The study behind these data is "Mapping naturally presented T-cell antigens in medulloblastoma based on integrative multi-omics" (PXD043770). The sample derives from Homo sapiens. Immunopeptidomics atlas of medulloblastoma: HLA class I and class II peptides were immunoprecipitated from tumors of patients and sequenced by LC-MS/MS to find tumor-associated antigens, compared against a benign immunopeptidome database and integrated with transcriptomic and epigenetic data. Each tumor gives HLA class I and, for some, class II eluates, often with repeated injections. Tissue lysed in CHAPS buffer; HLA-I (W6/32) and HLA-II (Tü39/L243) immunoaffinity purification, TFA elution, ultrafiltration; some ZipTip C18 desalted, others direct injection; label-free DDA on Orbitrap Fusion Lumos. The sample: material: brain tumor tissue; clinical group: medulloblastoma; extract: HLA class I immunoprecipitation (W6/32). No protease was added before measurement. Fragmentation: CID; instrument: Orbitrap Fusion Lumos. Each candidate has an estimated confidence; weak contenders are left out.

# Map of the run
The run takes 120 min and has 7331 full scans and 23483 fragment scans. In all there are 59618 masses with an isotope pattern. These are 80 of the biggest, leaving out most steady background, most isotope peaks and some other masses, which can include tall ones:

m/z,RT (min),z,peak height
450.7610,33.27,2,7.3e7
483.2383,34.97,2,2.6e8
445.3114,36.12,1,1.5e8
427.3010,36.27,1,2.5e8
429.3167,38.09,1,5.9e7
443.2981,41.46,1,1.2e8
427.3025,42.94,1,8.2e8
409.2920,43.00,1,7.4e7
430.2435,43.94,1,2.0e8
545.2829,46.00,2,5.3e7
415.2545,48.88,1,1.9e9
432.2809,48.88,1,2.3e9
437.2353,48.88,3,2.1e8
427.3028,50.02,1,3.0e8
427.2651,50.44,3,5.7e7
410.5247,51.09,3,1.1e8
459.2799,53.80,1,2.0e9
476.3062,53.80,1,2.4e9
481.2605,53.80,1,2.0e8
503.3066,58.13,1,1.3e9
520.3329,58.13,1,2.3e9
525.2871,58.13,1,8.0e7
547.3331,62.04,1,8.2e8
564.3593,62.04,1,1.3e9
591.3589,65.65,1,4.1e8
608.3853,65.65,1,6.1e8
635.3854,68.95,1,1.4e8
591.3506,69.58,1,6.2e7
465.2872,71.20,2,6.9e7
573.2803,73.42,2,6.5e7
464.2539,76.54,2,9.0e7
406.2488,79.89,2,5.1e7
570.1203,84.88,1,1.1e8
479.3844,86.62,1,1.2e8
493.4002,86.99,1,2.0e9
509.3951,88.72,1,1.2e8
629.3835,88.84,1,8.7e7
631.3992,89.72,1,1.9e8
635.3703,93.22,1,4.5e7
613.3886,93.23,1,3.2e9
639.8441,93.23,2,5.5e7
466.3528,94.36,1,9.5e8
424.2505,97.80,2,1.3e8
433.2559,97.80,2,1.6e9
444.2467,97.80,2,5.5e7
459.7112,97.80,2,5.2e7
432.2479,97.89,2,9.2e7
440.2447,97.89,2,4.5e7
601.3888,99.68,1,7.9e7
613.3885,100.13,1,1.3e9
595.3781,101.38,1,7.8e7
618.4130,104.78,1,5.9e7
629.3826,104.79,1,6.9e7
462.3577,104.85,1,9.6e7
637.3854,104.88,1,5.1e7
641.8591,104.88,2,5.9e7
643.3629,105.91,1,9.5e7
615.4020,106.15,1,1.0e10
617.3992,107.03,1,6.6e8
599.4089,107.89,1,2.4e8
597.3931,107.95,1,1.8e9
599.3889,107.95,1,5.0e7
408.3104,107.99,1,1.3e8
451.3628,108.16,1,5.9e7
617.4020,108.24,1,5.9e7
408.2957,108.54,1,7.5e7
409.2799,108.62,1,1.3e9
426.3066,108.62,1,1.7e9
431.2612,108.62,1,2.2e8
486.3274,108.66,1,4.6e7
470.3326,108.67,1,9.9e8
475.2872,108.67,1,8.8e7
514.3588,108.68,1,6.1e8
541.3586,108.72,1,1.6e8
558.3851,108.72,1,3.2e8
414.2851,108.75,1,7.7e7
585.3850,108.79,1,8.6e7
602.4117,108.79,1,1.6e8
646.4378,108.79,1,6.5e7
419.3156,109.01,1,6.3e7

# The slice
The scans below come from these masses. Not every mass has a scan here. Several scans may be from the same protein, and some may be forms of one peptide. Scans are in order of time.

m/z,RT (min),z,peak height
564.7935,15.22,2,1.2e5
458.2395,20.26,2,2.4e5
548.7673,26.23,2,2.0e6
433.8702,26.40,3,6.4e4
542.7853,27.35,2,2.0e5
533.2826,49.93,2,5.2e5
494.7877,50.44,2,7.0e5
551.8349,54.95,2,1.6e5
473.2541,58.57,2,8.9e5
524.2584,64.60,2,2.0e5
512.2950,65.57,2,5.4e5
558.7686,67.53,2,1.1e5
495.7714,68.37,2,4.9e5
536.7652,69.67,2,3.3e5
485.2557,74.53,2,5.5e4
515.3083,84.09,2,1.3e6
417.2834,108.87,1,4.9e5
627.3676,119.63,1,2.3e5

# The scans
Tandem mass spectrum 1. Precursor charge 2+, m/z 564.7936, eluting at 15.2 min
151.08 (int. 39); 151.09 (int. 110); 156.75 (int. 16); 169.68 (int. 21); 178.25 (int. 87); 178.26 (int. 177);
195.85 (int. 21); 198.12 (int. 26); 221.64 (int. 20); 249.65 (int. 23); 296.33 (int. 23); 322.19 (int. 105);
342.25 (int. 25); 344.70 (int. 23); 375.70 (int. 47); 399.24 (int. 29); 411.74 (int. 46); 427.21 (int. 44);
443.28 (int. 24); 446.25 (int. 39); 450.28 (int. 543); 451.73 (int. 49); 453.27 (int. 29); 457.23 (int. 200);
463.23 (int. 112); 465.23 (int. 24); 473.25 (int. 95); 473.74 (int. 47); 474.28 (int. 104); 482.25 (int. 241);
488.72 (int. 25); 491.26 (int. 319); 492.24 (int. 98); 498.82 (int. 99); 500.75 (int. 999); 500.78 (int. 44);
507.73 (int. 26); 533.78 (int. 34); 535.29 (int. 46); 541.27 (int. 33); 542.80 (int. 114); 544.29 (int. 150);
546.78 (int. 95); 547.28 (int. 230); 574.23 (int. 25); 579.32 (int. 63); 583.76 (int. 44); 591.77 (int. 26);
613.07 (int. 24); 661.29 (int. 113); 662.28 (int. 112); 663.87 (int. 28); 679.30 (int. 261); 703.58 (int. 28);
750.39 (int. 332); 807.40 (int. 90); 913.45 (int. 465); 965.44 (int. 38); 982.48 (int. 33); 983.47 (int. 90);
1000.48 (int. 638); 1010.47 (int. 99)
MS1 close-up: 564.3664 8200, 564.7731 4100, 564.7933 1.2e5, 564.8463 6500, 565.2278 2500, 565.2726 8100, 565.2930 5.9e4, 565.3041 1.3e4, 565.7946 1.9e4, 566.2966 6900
Peptide: KSYGNEKRF
Match probability: 99%
From: Recombining binding protein suppressor of hairless (RBPJ, Q06330) (or a close relative)
Peak labels:
- 500.75: y8^2+
- 1000.48: y8
- 450.28: y3
- 913.45: y7
- 750.39: y6
- 679.30: b6
- 482.25: b8^2+
- 457.23: y7^2+
- 661.29: b6-H2O
- 662.28: b6-NH3
- 322.19: y2
- 473.25: b8-H2O^2+
- 807.40: b7
- 579.32: y4
- 375.70: y6^2+
- 473.74: b8-NH3^2+
- 982.48: y8-H2O
- 198.12: b2-H2O

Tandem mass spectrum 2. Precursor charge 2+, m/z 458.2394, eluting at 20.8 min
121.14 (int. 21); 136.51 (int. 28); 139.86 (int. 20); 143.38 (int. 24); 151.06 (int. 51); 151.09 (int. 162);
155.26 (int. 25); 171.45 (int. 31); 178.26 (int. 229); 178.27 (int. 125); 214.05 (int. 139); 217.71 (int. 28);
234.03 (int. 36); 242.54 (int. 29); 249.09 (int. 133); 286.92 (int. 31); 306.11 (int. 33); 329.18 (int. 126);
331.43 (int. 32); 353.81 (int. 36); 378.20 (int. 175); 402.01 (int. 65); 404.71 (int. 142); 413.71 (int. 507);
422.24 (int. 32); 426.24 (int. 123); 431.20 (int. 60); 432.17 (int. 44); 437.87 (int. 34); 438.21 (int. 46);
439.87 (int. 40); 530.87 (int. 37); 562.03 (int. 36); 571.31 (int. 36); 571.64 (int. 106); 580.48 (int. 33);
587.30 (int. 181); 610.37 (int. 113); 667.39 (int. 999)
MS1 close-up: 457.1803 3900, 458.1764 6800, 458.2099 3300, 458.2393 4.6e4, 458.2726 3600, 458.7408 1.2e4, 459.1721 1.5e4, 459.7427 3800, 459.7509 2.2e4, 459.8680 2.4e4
Peptide: no reliable match

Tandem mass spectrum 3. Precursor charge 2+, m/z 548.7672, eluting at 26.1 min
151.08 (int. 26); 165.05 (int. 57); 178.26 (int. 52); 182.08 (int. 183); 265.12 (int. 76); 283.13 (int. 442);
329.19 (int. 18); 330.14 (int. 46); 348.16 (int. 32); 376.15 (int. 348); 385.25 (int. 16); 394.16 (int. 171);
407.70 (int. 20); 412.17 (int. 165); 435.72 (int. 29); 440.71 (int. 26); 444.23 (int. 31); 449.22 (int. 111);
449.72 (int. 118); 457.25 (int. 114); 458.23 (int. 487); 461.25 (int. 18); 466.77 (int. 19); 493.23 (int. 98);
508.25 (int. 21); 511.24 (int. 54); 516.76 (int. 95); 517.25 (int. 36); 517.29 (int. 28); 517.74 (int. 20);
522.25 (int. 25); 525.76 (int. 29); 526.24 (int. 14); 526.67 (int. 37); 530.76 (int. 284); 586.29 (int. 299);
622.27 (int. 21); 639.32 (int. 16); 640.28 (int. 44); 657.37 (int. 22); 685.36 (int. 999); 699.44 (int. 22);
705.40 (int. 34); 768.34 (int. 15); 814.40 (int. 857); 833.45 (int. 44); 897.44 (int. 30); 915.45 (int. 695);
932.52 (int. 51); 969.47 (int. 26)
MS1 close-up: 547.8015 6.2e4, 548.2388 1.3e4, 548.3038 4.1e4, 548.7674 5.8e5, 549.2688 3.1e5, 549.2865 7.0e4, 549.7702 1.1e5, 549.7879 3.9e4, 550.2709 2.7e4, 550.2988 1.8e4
Peptide: RTAQEVETY
Match probability: 99%
From: Probable ATP-dependent RNA helicase DDX5 (DDX5, P17844)
Peak labels:
- 685.36: b6
- 814.40: b7
- 915.45: b8
- 458.23: b8^2+
- 283.13: y2
- 586.29: b5
- 182.08: y1
- 394.16: y3-H2O
- 412.17: y3
- 449.72: b8-NH3^2+
- 457.25: b4
- 449.22: b8-H2O^2+
- 493.23: y4-H2O
- 265.12: y2-H2O
- 511.24: y4
- 640.28: y5
- 897.44: b8-H2O
- 657.37: a6
- 622.27: y5-H2O
- 407.70: b7^2+
- 329.19: b3
- 768.34: y6

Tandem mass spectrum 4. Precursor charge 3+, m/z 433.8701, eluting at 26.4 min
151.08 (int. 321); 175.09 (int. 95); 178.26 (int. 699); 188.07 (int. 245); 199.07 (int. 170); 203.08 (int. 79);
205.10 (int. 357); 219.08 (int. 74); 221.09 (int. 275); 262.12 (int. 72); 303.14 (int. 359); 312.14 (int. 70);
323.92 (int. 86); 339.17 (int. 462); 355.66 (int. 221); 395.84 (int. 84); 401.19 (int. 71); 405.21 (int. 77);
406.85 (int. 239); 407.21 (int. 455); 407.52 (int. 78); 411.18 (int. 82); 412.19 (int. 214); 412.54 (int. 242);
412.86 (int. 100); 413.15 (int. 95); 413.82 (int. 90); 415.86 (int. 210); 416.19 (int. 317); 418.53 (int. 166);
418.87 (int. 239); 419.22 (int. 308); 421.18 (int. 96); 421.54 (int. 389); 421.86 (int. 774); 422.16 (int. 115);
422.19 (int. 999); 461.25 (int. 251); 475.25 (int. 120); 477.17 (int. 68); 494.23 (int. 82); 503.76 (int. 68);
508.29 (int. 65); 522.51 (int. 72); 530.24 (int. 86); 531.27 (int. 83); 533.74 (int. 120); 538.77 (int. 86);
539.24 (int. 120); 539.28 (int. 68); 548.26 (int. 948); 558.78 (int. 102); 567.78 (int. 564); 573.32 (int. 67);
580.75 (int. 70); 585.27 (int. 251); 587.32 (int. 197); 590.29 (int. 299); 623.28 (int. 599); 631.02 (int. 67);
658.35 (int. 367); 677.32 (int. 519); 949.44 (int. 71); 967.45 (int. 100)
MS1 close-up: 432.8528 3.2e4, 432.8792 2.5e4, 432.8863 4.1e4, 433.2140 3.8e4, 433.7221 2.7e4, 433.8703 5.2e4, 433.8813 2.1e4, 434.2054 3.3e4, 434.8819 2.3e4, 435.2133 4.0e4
Peptide: RSYSESEKQW
Match probability: 99%
From: CDKN2AIP N-terminal-like protein (CDKN2AIPNL, Q96HQ2)
Peak labels:
- 548.26: b9^2+
- 623.28: b5
- 677.32: y5
- 339.17: y5^2+
- 407.21: b3
- 303.14: b5-H2O^2+
- 205.10: y1
- 590.29: y4
- 461.25: y3
- 355.66: b6^2+
- 967.45: b8
- 411.18: b7-H2O^2+
- 494.23: b4
- 949.44: b8-H2O
- 312.14: b5^2+

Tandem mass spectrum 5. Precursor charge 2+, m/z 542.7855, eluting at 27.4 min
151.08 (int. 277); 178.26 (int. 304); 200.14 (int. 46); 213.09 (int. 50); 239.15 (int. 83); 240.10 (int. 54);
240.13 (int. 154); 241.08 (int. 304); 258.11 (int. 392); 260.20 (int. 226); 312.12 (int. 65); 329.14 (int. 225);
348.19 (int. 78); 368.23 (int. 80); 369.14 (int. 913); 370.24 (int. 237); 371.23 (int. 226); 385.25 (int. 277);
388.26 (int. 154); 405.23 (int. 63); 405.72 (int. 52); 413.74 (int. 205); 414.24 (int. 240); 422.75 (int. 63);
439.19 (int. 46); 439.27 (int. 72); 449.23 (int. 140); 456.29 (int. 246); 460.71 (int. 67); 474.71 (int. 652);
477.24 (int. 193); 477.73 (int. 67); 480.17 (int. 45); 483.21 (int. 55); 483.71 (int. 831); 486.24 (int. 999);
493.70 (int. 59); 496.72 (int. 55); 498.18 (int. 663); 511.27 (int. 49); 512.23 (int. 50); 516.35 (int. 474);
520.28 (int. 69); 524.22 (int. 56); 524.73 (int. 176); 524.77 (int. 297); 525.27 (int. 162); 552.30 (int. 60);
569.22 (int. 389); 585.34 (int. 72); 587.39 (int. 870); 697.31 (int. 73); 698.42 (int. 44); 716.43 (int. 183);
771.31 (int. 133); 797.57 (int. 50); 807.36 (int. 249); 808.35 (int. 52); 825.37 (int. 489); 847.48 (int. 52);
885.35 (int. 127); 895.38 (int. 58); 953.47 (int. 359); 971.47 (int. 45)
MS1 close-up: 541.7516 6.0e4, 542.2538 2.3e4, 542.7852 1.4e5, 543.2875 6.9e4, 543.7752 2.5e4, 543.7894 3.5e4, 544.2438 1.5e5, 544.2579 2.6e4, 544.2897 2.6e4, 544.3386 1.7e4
Peptide: [Gln->pyro-Glu]-QEQEAKQKL
Match probability: 99%
From: Lupus La protein (SSB, P05455)
Peak labels:
- 369.14: b3
- 587.39: y5
- 498.18: b4
- 825.37: b7
- 516.35: y4
- 258.11: int EQ
- 569.22: b5
- 953.47: b8
- 241.08: b2
- 385.25: int KQK
- 807.36: b7-H2O
- 456.29: int AKQK
- 414.24: y7-NH3^2+
- 370.24: y3-H2O
- 260.20: y2
- 371.23: y3-NH3
- 329.14: int QEA
- 413.74: y7-H2O^2+
- 477.24: b8^2+
- 716.43: y6
- 388.26: y3
- 697.31: b6
- 422.75: y7^2+
- 240.10: int EQ-H2O
- 808.35: b7-NH3
- 213.09: a2
- 200.14: int AK
- 480.17: b4-H2O
- 698.42: y6-H2O

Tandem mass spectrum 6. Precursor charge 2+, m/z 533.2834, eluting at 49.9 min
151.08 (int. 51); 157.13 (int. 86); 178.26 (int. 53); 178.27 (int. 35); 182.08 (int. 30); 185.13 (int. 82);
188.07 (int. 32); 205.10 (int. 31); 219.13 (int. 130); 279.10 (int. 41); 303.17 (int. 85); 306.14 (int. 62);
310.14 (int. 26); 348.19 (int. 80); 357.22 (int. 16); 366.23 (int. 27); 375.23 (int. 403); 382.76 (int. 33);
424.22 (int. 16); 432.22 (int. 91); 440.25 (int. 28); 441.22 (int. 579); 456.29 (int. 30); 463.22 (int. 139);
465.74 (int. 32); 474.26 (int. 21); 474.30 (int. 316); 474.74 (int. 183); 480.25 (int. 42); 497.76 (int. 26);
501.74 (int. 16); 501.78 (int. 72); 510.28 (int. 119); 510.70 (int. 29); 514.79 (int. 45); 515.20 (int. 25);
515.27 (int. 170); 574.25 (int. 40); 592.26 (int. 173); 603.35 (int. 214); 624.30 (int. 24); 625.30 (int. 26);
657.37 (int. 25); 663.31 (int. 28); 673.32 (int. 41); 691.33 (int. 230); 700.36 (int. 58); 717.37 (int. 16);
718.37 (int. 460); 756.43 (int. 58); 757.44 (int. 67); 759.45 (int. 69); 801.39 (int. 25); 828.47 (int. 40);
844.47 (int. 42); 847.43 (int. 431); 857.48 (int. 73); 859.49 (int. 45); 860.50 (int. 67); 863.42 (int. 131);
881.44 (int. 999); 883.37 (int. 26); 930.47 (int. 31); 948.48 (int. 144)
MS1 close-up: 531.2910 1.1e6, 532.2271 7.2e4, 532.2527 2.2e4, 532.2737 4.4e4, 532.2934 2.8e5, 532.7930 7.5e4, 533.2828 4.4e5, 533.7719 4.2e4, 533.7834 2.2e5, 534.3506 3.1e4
Peptide: ALYDEVRTV
Match probability: 99%
From: Structural maintenance of chromosomes flexible hinge domain-containing protein 1 (SMCHD1, A6NHR9)
Peak labels:
- 881.44: y7
- 441.22: y7^2+
- 718.37: y6
- 847.43: b7
- 375.23: y3
- 474.30: y4
- 691.33: b6
- 603.35: y5
- 474.74: b8^2+
- 592.26: b5
- 948.48: b8
- 463.22: b4
- 863.42: y7-H2O
- 219.13: y2
- 432.22: y7-H2O^2+
- 157.13: a2
- 185.13: b2
- 348.19: b3
- 700.36: y6-H2O
- 673.32: b6-H2O
- 279.10: int YD
- 574.25: b5-H2O
- 465.74: b8-H2O^2+
- 930.47: b8-H2O
- 456.29: y4-H2O
- 497.76: y8^2+
- 424.22: b7^2+
- 357.22: y3-H2O

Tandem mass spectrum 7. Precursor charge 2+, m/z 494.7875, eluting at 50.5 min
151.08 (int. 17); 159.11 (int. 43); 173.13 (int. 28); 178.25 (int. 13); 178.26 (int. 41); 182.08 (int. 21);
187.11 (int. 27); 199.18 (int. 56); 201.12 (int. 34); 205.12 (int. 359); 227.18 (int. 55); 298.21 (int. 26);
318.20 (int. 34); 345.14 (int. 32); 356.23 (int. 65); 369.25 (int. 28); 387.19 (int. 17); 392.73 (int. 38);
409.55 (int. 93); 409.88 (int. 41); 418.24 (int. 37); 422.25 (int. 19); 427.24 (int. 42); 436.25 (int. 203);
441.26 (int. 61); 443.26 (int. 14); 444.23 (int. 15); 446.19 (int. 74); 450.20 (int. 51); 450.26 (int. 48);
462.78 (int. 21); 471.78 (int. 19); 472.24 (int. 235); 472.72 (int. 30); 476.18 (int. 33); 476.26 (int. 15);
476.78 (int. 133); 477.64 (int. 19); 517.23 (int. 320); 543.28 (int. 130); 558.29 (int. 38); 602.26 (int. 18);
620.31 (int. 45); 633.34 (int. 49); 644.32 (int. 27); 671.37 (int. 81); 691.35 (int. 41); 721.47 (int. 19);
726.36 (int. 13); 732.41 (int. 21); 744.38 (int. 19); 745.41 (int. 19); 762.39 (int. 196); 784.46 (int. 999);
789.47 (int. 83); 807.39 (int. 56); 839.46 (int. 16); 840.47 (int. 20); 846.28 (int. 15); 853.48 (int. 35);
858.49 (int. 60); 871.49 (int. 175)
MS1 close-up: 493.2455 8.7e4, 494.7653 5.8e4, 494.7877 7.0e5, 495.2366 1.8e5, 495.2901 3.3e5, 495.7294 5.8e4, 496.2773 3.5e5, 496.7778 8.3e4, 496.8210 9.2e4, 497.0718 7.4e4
Peptide: KQVSDLISV
Match probability: 99%
From: Probable ATP-dependent RNA helicase DDX5 (DDX5, P17844)
Peak labels:
- 784.46: b7
- 205.12: y2
- 436.25: b8^2+
- 871.49: b8
- 671.37: b6
- 356.23: b3
- 199.18: int LI-CO
- 227.18: int LI
- 633.34: y6
- 427.24: b8-H2O^2+
- 558.29: b5
- 392.73: b7^2+
- 853.48: b8-H2O
- 318.20: y3
- 201.12: int IS
- 173.13: int IS-CO
- 187.11: y2-H2O
- 732.41: y7
- 443.26: b4

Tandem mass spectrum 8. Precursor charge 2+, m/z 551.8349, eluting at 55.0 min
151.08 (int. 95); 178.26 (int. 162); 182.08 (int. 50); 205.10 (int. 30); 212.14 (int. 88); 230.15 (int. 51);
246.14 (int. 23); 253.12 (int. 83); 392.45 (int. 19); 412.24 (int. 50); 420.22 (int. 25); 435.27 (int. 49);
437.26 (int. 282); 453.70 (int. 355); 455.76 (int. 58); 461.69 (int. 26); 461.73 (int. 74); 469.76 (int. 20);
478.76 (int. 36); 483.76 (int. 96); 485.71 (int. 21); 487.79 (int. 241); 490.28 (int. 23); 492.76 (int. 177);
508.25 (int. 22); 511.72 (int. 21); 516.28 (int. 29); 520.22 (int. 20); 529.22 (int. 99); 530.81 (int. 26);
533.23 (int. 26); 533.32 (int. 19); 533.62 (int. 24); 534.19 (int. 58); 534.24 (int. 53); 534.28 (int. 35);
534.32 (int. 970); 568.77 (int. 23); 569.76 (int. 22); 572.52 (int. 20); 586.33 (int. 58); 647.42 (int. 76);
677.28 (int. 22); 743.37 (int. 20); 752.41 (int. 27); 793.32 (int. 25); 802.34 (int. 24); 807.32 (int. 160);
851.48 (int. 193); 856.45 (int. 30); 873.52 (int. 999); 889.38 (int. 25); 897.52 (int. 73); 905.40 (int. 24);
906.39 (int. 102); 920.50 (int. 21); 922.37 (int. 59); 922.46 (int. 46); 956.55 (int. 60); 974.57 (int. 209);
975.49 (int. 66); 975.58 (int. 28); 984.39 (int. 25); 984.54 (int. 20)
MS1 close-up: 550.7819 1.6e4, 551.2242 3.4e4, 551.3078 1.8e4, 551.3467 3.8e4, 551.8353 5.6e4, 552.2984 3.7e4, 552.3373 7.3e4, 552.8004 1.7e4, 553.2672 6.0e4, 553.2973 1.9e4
Peptide: KTPEVIRLF
Match probability: 99%
From: Protein LZIC (LZIC, Q8WZA0)
Peak labels:
- 873.52: y7
- 437.26: y7^2+
- 487.79: y8^2+
- 974.57: y8
- 212.14: b2-H2O
- 647.42: y5
- 956.55: y8-H2O
- 230.15: b2
- 435.27: y3

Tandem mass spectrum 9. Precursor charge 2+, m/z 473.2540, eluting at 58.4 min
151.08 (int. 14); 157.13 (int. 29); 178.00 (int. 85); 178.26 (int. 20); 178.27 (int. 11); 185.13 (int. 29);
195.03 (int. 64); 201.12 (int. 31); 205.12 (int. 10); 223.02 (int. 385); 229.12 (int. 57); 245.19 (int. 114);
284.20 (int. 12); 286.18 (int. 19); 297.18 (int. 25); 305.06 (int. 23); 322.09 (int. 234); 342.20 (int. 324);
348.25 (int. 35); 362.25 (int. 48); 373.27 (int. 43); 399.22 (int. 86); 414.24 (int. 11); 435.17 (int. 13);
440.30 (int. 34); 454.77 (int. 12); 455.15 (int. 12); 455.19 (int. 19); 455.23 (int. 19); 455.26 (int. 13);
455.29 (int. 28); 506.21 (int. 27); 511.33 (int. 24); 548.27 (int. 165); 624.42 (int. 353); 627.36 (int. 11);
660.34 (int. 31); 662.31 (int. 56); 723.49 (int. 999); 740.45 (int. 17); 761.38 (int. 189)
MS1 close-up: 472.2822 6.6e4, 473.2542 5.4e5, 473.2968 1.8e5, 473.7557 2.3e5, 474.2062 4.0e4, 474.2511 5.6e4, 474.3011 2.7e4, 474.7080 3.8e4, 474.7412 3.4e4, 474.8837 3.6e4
Peptide: AIVREGDSV
Match probability: 90%
From: B-cell receptor CD22 (CD22, P20273)
Peak labels:
- 761.38: y7
- 662.31: y6
- 440.30: b4
- 157.13: a2
- 185.13: b2
- 506.21: y5
- 284.20: b3
- 205.12: y2

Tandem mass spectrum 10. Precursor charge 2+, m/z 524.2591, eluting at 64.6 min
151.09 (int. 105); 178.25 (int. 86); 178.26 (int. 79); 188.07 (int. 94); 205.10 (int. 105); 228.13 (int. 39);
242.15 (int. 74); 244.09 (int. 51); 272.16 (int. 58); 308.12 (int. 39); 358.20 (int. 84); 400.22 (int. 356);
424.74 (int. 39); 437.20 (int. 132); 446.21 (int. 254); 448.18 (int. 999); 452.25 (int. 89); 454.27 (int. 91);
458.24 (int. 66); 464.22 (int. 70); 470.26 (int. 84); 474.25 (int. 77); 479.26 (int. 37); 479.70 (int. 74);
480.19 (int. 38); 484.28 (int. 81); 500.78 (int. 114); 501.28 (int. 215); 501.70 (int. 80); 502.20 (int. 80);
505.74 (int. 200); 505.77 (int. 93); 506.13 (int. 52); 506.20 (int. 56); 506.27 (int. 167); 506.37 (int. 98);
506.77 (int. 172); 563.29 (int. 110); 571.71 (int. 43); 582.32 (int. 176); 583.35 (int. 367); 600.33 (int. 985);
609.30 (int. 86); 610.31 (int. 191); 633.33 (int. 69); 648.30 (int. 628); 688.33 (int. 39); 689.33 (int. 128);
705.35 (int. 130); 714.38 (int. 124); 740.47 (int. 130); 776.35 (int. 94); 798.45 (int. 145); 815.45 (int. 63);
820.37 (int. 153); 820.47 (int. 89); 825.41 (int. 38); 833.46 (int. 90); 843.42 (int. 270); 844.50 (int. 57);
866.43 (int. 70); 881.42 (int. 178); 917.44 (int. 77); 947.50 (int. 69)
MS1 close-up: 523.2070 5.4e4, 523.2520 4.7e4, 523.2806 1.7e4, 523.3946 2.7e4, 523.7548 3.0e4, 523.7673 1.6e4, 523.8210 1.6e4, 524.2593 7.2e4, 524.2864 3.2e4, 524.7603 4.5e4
Peptide: SALQSINEW
Match probability: 98%
From: Serpin H1 (SERPINH1, P50454)
Peak labels:
- 448.18: y3
- 600.33: b6
- 648.30: y5
- 400.22: b4
- 843.42: b8
- 582.32: b6-H2O
- 714.38: b7
- 205.10: y1
- 776.35: y6
- 242.15: int LQ
- 272.16: b3
- 244.09: int NE
- 228.13: int IN
- 825.41: b8-H2O

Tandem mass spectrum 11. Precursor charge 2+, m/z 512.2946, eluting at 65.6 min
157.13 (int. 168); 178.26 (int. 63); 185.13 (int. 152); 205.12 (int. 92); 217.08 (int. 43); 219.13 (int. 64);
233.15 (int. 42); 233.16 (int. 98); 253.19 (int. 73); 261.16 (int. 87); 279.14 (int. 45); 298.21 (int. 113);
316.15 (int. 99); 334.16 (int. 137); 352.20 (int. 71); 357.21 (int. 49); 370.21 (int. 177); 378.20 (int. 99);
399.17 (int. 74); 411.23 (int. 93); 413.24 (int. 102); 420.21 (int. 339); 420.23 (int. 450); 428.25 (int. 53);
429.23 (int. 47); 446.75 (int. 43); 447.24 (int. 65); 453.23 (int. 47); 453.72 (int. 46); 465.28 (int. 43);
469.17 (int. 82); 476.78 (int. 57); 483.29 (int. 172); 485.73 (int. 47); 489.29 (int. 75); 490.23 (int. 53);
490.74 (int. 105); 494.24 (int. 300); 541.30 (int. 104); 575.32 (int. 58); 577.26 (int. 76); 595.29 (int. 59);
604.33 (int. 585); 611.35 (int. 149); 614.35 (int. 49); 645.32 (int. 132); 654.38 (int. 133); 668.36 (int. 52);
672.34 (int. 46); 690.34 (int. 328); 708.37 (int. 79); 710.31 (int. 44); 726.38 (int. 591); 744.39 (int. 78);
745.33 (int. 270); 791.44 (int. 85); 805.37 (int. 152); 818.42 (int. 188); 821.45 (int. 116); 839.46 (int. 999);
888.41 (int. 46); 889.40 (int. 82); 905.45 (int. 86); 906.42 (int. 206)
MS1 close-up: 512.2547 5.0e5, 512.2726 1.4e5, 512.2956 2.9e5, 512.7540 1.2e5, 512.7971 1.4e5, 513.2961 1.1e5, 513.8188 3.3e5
Peptide: ALLDQLHTL
Match probability: 99%
From: Nuclear receptor coactivator 3 (NCOA3, Q9Y6Q9)
Peak labels:
- 839.46: y7
- 726.38: y6
- 420.23: y7^2+
- 370.21: y3
- 483.29: y4
- 157.13: a2
- 185.13: b2
- 611.35: y5
- 654.38: b6
- 821.45: y7-H2O
- 298.21: b3
- 541.30: b5
- 413.24: b4
- 411.23: y7-H2O^2+
- 791.44: b7
- 708.37: y6-H2O
- 352.20: y3-H2O
- 476.78: y8^2+
- 465.28: y4-H2O
- 446.75: b8^2+
- 233.15: y2
Further peaks fit a co-eluting peptide: FLDNSLDTV [z=2] - y2 219.13, b2 261.16, y3 334.16, y4 447.24, b4 490.23, b5 577.26, b6 690.34, b7 805.37, b8 906.42

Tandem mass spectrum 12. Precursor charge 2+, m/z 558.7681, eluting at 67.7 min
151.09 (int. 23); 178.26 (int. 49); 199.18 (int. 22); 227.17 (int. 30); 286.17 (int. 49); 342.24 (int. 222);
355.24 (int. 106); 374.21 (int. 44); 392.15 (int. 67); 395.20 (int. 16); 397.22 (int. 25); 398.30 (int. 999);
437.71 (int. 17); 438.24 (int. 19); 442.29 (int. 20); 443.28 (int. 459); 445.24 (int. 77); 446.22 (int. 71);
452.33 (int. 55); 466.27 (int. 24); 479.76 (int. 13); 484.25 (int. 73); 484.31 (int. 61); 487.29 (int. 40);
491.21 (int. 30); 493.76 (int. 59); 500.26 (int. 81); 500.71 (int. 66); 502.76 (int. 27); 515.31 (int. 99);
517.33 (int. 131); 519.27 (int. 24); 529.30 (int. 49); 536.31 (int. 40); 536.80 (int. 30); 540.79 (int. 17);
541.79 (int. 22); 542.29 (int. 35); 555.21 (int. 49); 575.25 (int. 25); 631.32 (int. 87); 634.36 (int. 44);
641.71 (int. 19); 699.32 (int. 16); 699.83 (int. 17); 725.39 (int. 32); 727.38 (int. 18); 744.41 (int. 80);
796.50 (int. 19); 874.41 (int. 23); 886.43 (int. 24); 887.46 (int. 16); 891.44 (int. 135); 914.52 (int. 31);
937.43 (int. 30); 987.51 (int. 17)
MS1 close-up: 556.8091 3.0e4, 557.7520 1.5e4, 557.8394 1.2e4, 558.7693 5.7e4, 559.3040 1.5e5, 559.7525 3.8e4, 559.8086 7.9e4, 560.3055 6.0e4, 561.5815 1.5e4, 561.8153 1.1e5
Peptide: YLVSVYPEM[Oxidation]
Match probability: 35%
From: Polypeptide N-acetylgalactosaminyltransferase 18 (GALNT18, Q6P9A2), if the peptide is right
Peak labels:
- 445.24: b4-H2O
- 392.15: y3
- 555.21: y4
- 725.39: b6
- 491.21: y4-CH4SO

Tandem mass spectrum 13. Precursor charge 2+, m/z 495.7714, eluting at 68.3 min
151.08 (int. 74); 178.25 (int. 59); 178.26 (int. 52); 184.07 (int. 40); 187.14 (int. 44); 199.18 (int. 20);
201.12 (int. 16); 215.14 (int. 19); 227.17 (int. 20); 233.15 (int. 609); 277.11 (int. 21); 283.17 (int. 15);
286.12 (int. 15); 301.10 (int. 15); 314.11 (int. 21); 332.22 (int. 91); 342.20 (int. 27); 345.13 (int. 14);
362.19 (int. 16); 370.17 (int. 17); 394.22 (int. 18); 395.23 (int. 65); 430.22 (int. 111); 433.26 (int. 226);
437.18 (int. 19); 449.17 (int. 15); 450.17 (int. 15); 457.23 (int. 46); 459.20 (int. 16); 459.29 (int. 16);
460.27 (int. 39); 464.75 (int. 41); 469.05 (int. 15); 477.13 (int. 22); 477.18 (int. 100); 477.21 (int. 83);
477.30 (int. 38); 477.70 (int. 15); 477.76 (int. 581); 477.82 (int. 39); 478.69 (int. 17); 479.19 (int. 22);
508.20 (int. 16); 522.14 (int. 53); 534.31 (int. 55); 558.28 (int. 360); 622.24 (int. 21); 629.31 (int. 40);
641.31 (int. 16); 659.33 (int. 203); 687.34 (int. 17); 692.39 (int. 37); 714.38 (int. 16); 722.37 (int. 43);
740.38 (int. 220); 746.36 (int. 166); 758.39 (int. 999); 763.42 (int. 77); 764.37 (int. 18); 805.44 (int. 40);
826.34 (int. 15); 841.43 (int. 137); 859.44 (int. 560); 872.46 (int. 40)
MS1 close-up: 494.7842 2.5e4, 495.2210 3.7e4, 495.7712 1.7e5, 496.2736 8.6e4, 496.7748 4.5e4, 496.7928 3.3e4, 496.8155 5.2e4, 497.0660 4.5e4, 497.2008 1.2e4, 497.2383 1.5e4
Peptide: LLDDTTVTL
Match probability: 99%
From: TBC domain-containing protein kinase-like protein (TBCK, Q8TEA7)
Peak labels:
- 758.39: b7
- 233.15: y2
- 859.44: b8
- 558.28: b5
- 433.26: y4
- 740.38: b7-H2O
- 659.33: b6
- 746.36: y7-H2O
- 841.43: b8-H2O
- 332.22: y3
- 534.31: y5
- 457.23: b4
- 342.20: b3
- 199.18: a2
- 227.17: b2
- 215.14: y2-H2O
- 764.37: y7
- 201.12: int TV
- 641.31: b6-H2O
Further peaks fit a co-eluting peptide: FSDTGNFGF [z=2] - y3 370.17, b5 508.20, b6 622.24, b8 826.34

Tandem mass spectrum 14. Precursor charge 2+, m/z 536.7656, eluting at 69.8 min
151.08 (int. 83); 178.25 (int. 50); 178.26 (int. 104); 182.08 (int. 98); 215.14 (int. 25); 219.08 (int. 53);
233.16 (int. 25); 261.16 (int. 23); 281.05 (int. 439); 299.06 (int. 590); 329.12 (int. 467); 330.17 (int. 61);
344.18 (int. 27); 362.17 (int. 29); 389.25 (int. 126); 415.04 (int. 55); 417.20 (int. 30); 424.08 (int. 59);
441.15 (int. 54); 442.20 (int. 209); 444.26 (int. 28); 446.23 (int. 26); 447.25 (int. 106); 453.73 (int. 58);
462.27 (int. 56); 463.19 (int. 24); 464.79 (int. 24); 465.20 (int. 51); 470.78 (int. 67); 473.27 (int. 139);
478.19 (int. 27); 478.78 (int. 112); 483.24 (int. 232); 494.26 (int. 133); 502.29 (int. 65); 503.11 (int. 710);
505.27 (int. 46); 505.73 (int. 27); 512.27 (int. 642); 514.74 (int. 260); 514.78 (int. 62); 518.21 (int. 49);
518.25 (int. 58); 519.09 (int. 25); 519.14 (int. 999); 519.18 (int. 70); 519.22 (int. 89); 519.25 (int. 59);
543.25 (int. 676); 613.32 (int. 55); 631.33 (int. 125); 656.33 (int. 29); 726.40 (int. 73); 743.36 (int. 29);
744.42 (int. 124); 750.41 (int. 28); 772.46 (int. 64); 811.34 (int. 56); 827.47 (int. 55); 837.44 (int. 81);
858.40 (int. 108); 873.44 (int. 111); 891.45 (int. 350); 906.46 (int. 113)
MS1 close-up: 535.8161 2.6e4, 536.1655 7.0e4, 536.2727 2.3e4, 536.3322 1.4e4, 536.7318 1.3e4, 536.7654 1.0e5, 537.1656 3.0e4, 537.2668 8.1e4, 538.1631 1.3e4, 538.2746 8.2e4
Peptide: TLDSITLM[Oxidation]Y
Match probability: 99%
From: Myotubularin-related protein 9 (MTMR9, Q96QG7)
Peak labels:
- 543.25: y4
- 512.27: b5-H2O
- 329.12: y2
- 891.45: b8
- 442.20: y3
- 631.33: b6
- 744.42: b7
- 873.44: b8-H2O
- 858.40: y7
- 182.08: y1
- 726.40: b7-H2O
- 330.17: b3
- 613.32: b6-H2O
- 417.20: b4
- 656.33: y5
- 362.17: int TLM[Oxidation]
- 743.36: y6
- 215.14: b2

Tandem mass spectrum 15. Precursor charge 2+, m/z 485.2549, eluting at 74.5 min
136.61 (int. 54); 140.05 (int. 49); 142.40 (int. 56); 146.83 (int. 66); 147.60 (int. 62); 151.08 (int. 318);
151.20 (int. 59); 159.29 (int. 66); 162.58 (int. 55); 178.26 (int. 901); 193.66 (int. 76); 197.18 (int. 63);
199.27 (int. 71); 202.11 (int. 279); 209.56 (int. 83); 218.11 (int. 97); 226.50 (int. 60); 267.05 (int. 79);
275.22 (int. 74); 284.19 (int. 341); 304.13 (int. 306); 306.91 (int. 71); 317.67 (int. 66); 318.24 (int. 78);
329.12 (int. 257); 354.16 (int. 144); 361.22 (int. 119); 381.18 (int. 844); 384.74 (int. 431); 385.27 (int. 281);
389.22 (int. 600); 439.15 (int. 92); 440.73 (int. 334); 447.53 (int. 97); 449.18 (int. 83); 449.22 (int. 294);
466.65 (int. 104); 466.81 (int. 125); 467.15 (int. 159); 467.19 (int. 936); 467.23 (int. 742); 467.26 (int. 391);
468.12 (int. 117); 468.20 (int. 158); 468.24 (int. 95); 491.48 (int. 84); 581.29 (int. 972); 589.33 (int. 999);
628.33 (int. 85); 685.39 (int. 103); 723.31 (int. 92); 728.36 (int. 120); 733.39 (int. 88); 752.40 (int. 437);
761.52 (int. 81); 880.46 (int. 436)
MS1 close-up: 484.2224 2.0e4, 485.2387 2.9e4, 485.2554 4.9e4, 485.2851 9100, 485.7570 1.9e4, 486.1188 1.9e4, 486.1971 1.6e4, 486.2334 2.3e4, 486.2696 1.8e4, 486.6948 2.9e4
Peptide: GLAFSLYQA
Match probability: 98%
From: Serpin H1 (SERPINH1, P50454)
Peak labels:
- 589.33: b6
- 581.29: y5
- 381.18: y3
- 389.22: b4
- 752.40: b7
- 880.46: b8
- 728.36: y6
- 361.22: a4
- 218.11: y2

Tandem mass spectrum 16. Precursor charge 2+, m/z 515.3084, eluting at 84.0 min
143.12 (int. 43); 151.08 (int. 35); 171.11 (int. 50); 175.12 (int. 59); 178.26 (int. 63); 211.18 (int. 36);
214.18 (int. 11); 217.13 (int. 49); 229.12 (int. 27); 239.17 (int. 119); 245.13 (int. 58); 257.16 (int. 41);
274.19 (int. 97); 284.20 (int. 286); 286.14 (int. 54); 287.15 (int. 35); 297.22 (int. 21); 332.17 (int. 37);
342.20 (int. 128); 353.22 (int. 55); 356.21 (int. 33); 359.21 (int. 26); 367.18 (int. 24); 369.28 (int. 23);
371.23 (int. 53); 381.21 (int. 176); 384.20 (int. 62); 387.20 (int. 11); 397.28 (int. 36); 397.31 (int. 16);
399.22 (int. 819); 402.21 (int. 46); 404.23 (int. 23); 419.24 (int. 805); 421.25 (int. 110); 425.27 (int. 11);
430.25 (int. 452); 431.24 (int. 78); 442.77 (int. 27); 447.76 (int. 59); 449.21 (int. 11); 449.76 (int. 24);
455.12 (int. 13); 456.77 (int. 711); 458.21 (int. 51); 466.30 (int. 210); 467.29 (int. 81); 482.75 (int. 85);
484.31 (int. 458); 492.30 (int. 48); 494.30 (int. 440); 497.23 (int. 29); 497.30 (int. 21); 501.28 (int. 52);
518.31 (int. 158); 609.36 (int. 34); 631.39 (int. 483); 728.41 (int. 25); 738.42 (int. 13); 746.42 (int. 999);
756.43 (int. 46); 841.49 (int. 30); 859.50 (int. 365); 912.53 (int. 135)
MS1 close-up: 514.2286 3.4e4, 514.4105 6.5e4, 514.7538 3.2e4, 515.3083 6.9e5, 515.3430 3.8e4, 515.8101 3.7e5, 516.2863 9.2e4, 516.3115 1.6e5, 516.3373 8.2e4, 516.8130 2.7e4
Peptide: GLLDLPFRV
Match probability: 99%
From: Structural maintenance of chromosomes flexible hinge domain-containing protein 1 (SMCHD1, A6NHR9)
Peak labels:
- 746.42: y6
- 399.22: b4
- 456.77: b8^2+
- 631.39: y5
- 430.25: y7^2+
- 494.30: b5-H2O
- 859.50: y7
- 284.20: b3
- 381.21: b4-H2O
- 518.31: y4
- 912.53: b8
- 342.20: int LLD
- 421.25: y3
- 274.19: y2
- 447.76: b8-H2O^2+
- 245.13: int PF
- 371.23: a4
- 501.28: y4-NH3
- 171.11: b2
- 217.13: int PF-CO
- 756.43: b7
- 143.12: a2
- 257.16: y2-NH3
- 609.36: b6
- 841.49: y7-H2O
- 229.12: int LD
- 728.41: y6-H2O
- 404.23: y3-NH3
- 738.42: b7-H2O

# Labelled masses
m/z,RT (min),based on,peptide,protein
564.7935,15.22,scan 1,KSYGNEKRF,RBPJ (or a close relative)
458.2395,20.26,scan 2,not assigned,-
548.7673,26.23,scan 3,RTAQEVETY,DDX5
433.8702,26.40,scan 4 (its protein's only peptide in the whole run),RSYSESEKQW,CDKN2AIPNL (rests on one peptide)
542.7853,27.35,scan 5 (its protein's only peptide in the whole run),[Gln->pyro-Glu]-QEQEAKQKL,SSB (rests on one peptide)
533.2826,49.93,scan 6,ALYDEVRTV,SMCHD1
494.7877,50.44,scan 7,KQVSDLISV,DDX5
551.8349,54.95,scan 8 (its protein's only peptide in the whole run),KTPEVIRLF,LZIC (rests on one peptide)
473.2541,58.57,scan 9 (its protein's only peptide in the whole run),AIVREGDSV,CD22 (rests on one peptide)
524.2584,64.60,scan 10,SALQSINEW,SERPINH1
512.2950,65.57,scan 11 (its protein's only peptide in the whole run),ALLDQLHTL,NCOA3 (rests on one peptide)
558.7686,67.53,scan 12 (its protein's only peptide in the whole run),YLVSVYPEM[Oxidation] (only a guess),"GALNT18, if the peptide is right (rests on one peptide)"
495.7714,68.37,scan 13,LLDDTTVTL,TBCK
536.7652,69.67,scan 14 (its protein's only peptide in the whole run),TLDSITLM[Oxidation]Y,MTMR9 (rests on one peptide)
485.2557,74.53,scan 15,GLAFSLYQA,SERPINH1
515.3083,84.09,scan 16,GLLDLPFRV,SMCHD1
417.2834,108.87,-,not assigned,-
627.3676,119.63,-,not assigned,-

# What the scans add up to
- Scans 3 and 7: 2 peptides of Probable ATP-dependent RNA helicase DDX5 (DDX5, P17844). These scans cover residues 68-76 and 451-459 of its 614 residues.
- Scans 6 and 16: 2 peptides of Structural maintenance of chromosomes flexible hinge domain-containing protein 1 (SMCHD1, A6NHR9). These scans cover residues 656-664 and 829-837 of its 2005 residues.
- Scans 10 and 15: 2 peptides of Serpin H1 (SERPINH1, P50454). These scans cover residues 49-57 and 168-176 of its 418 residues.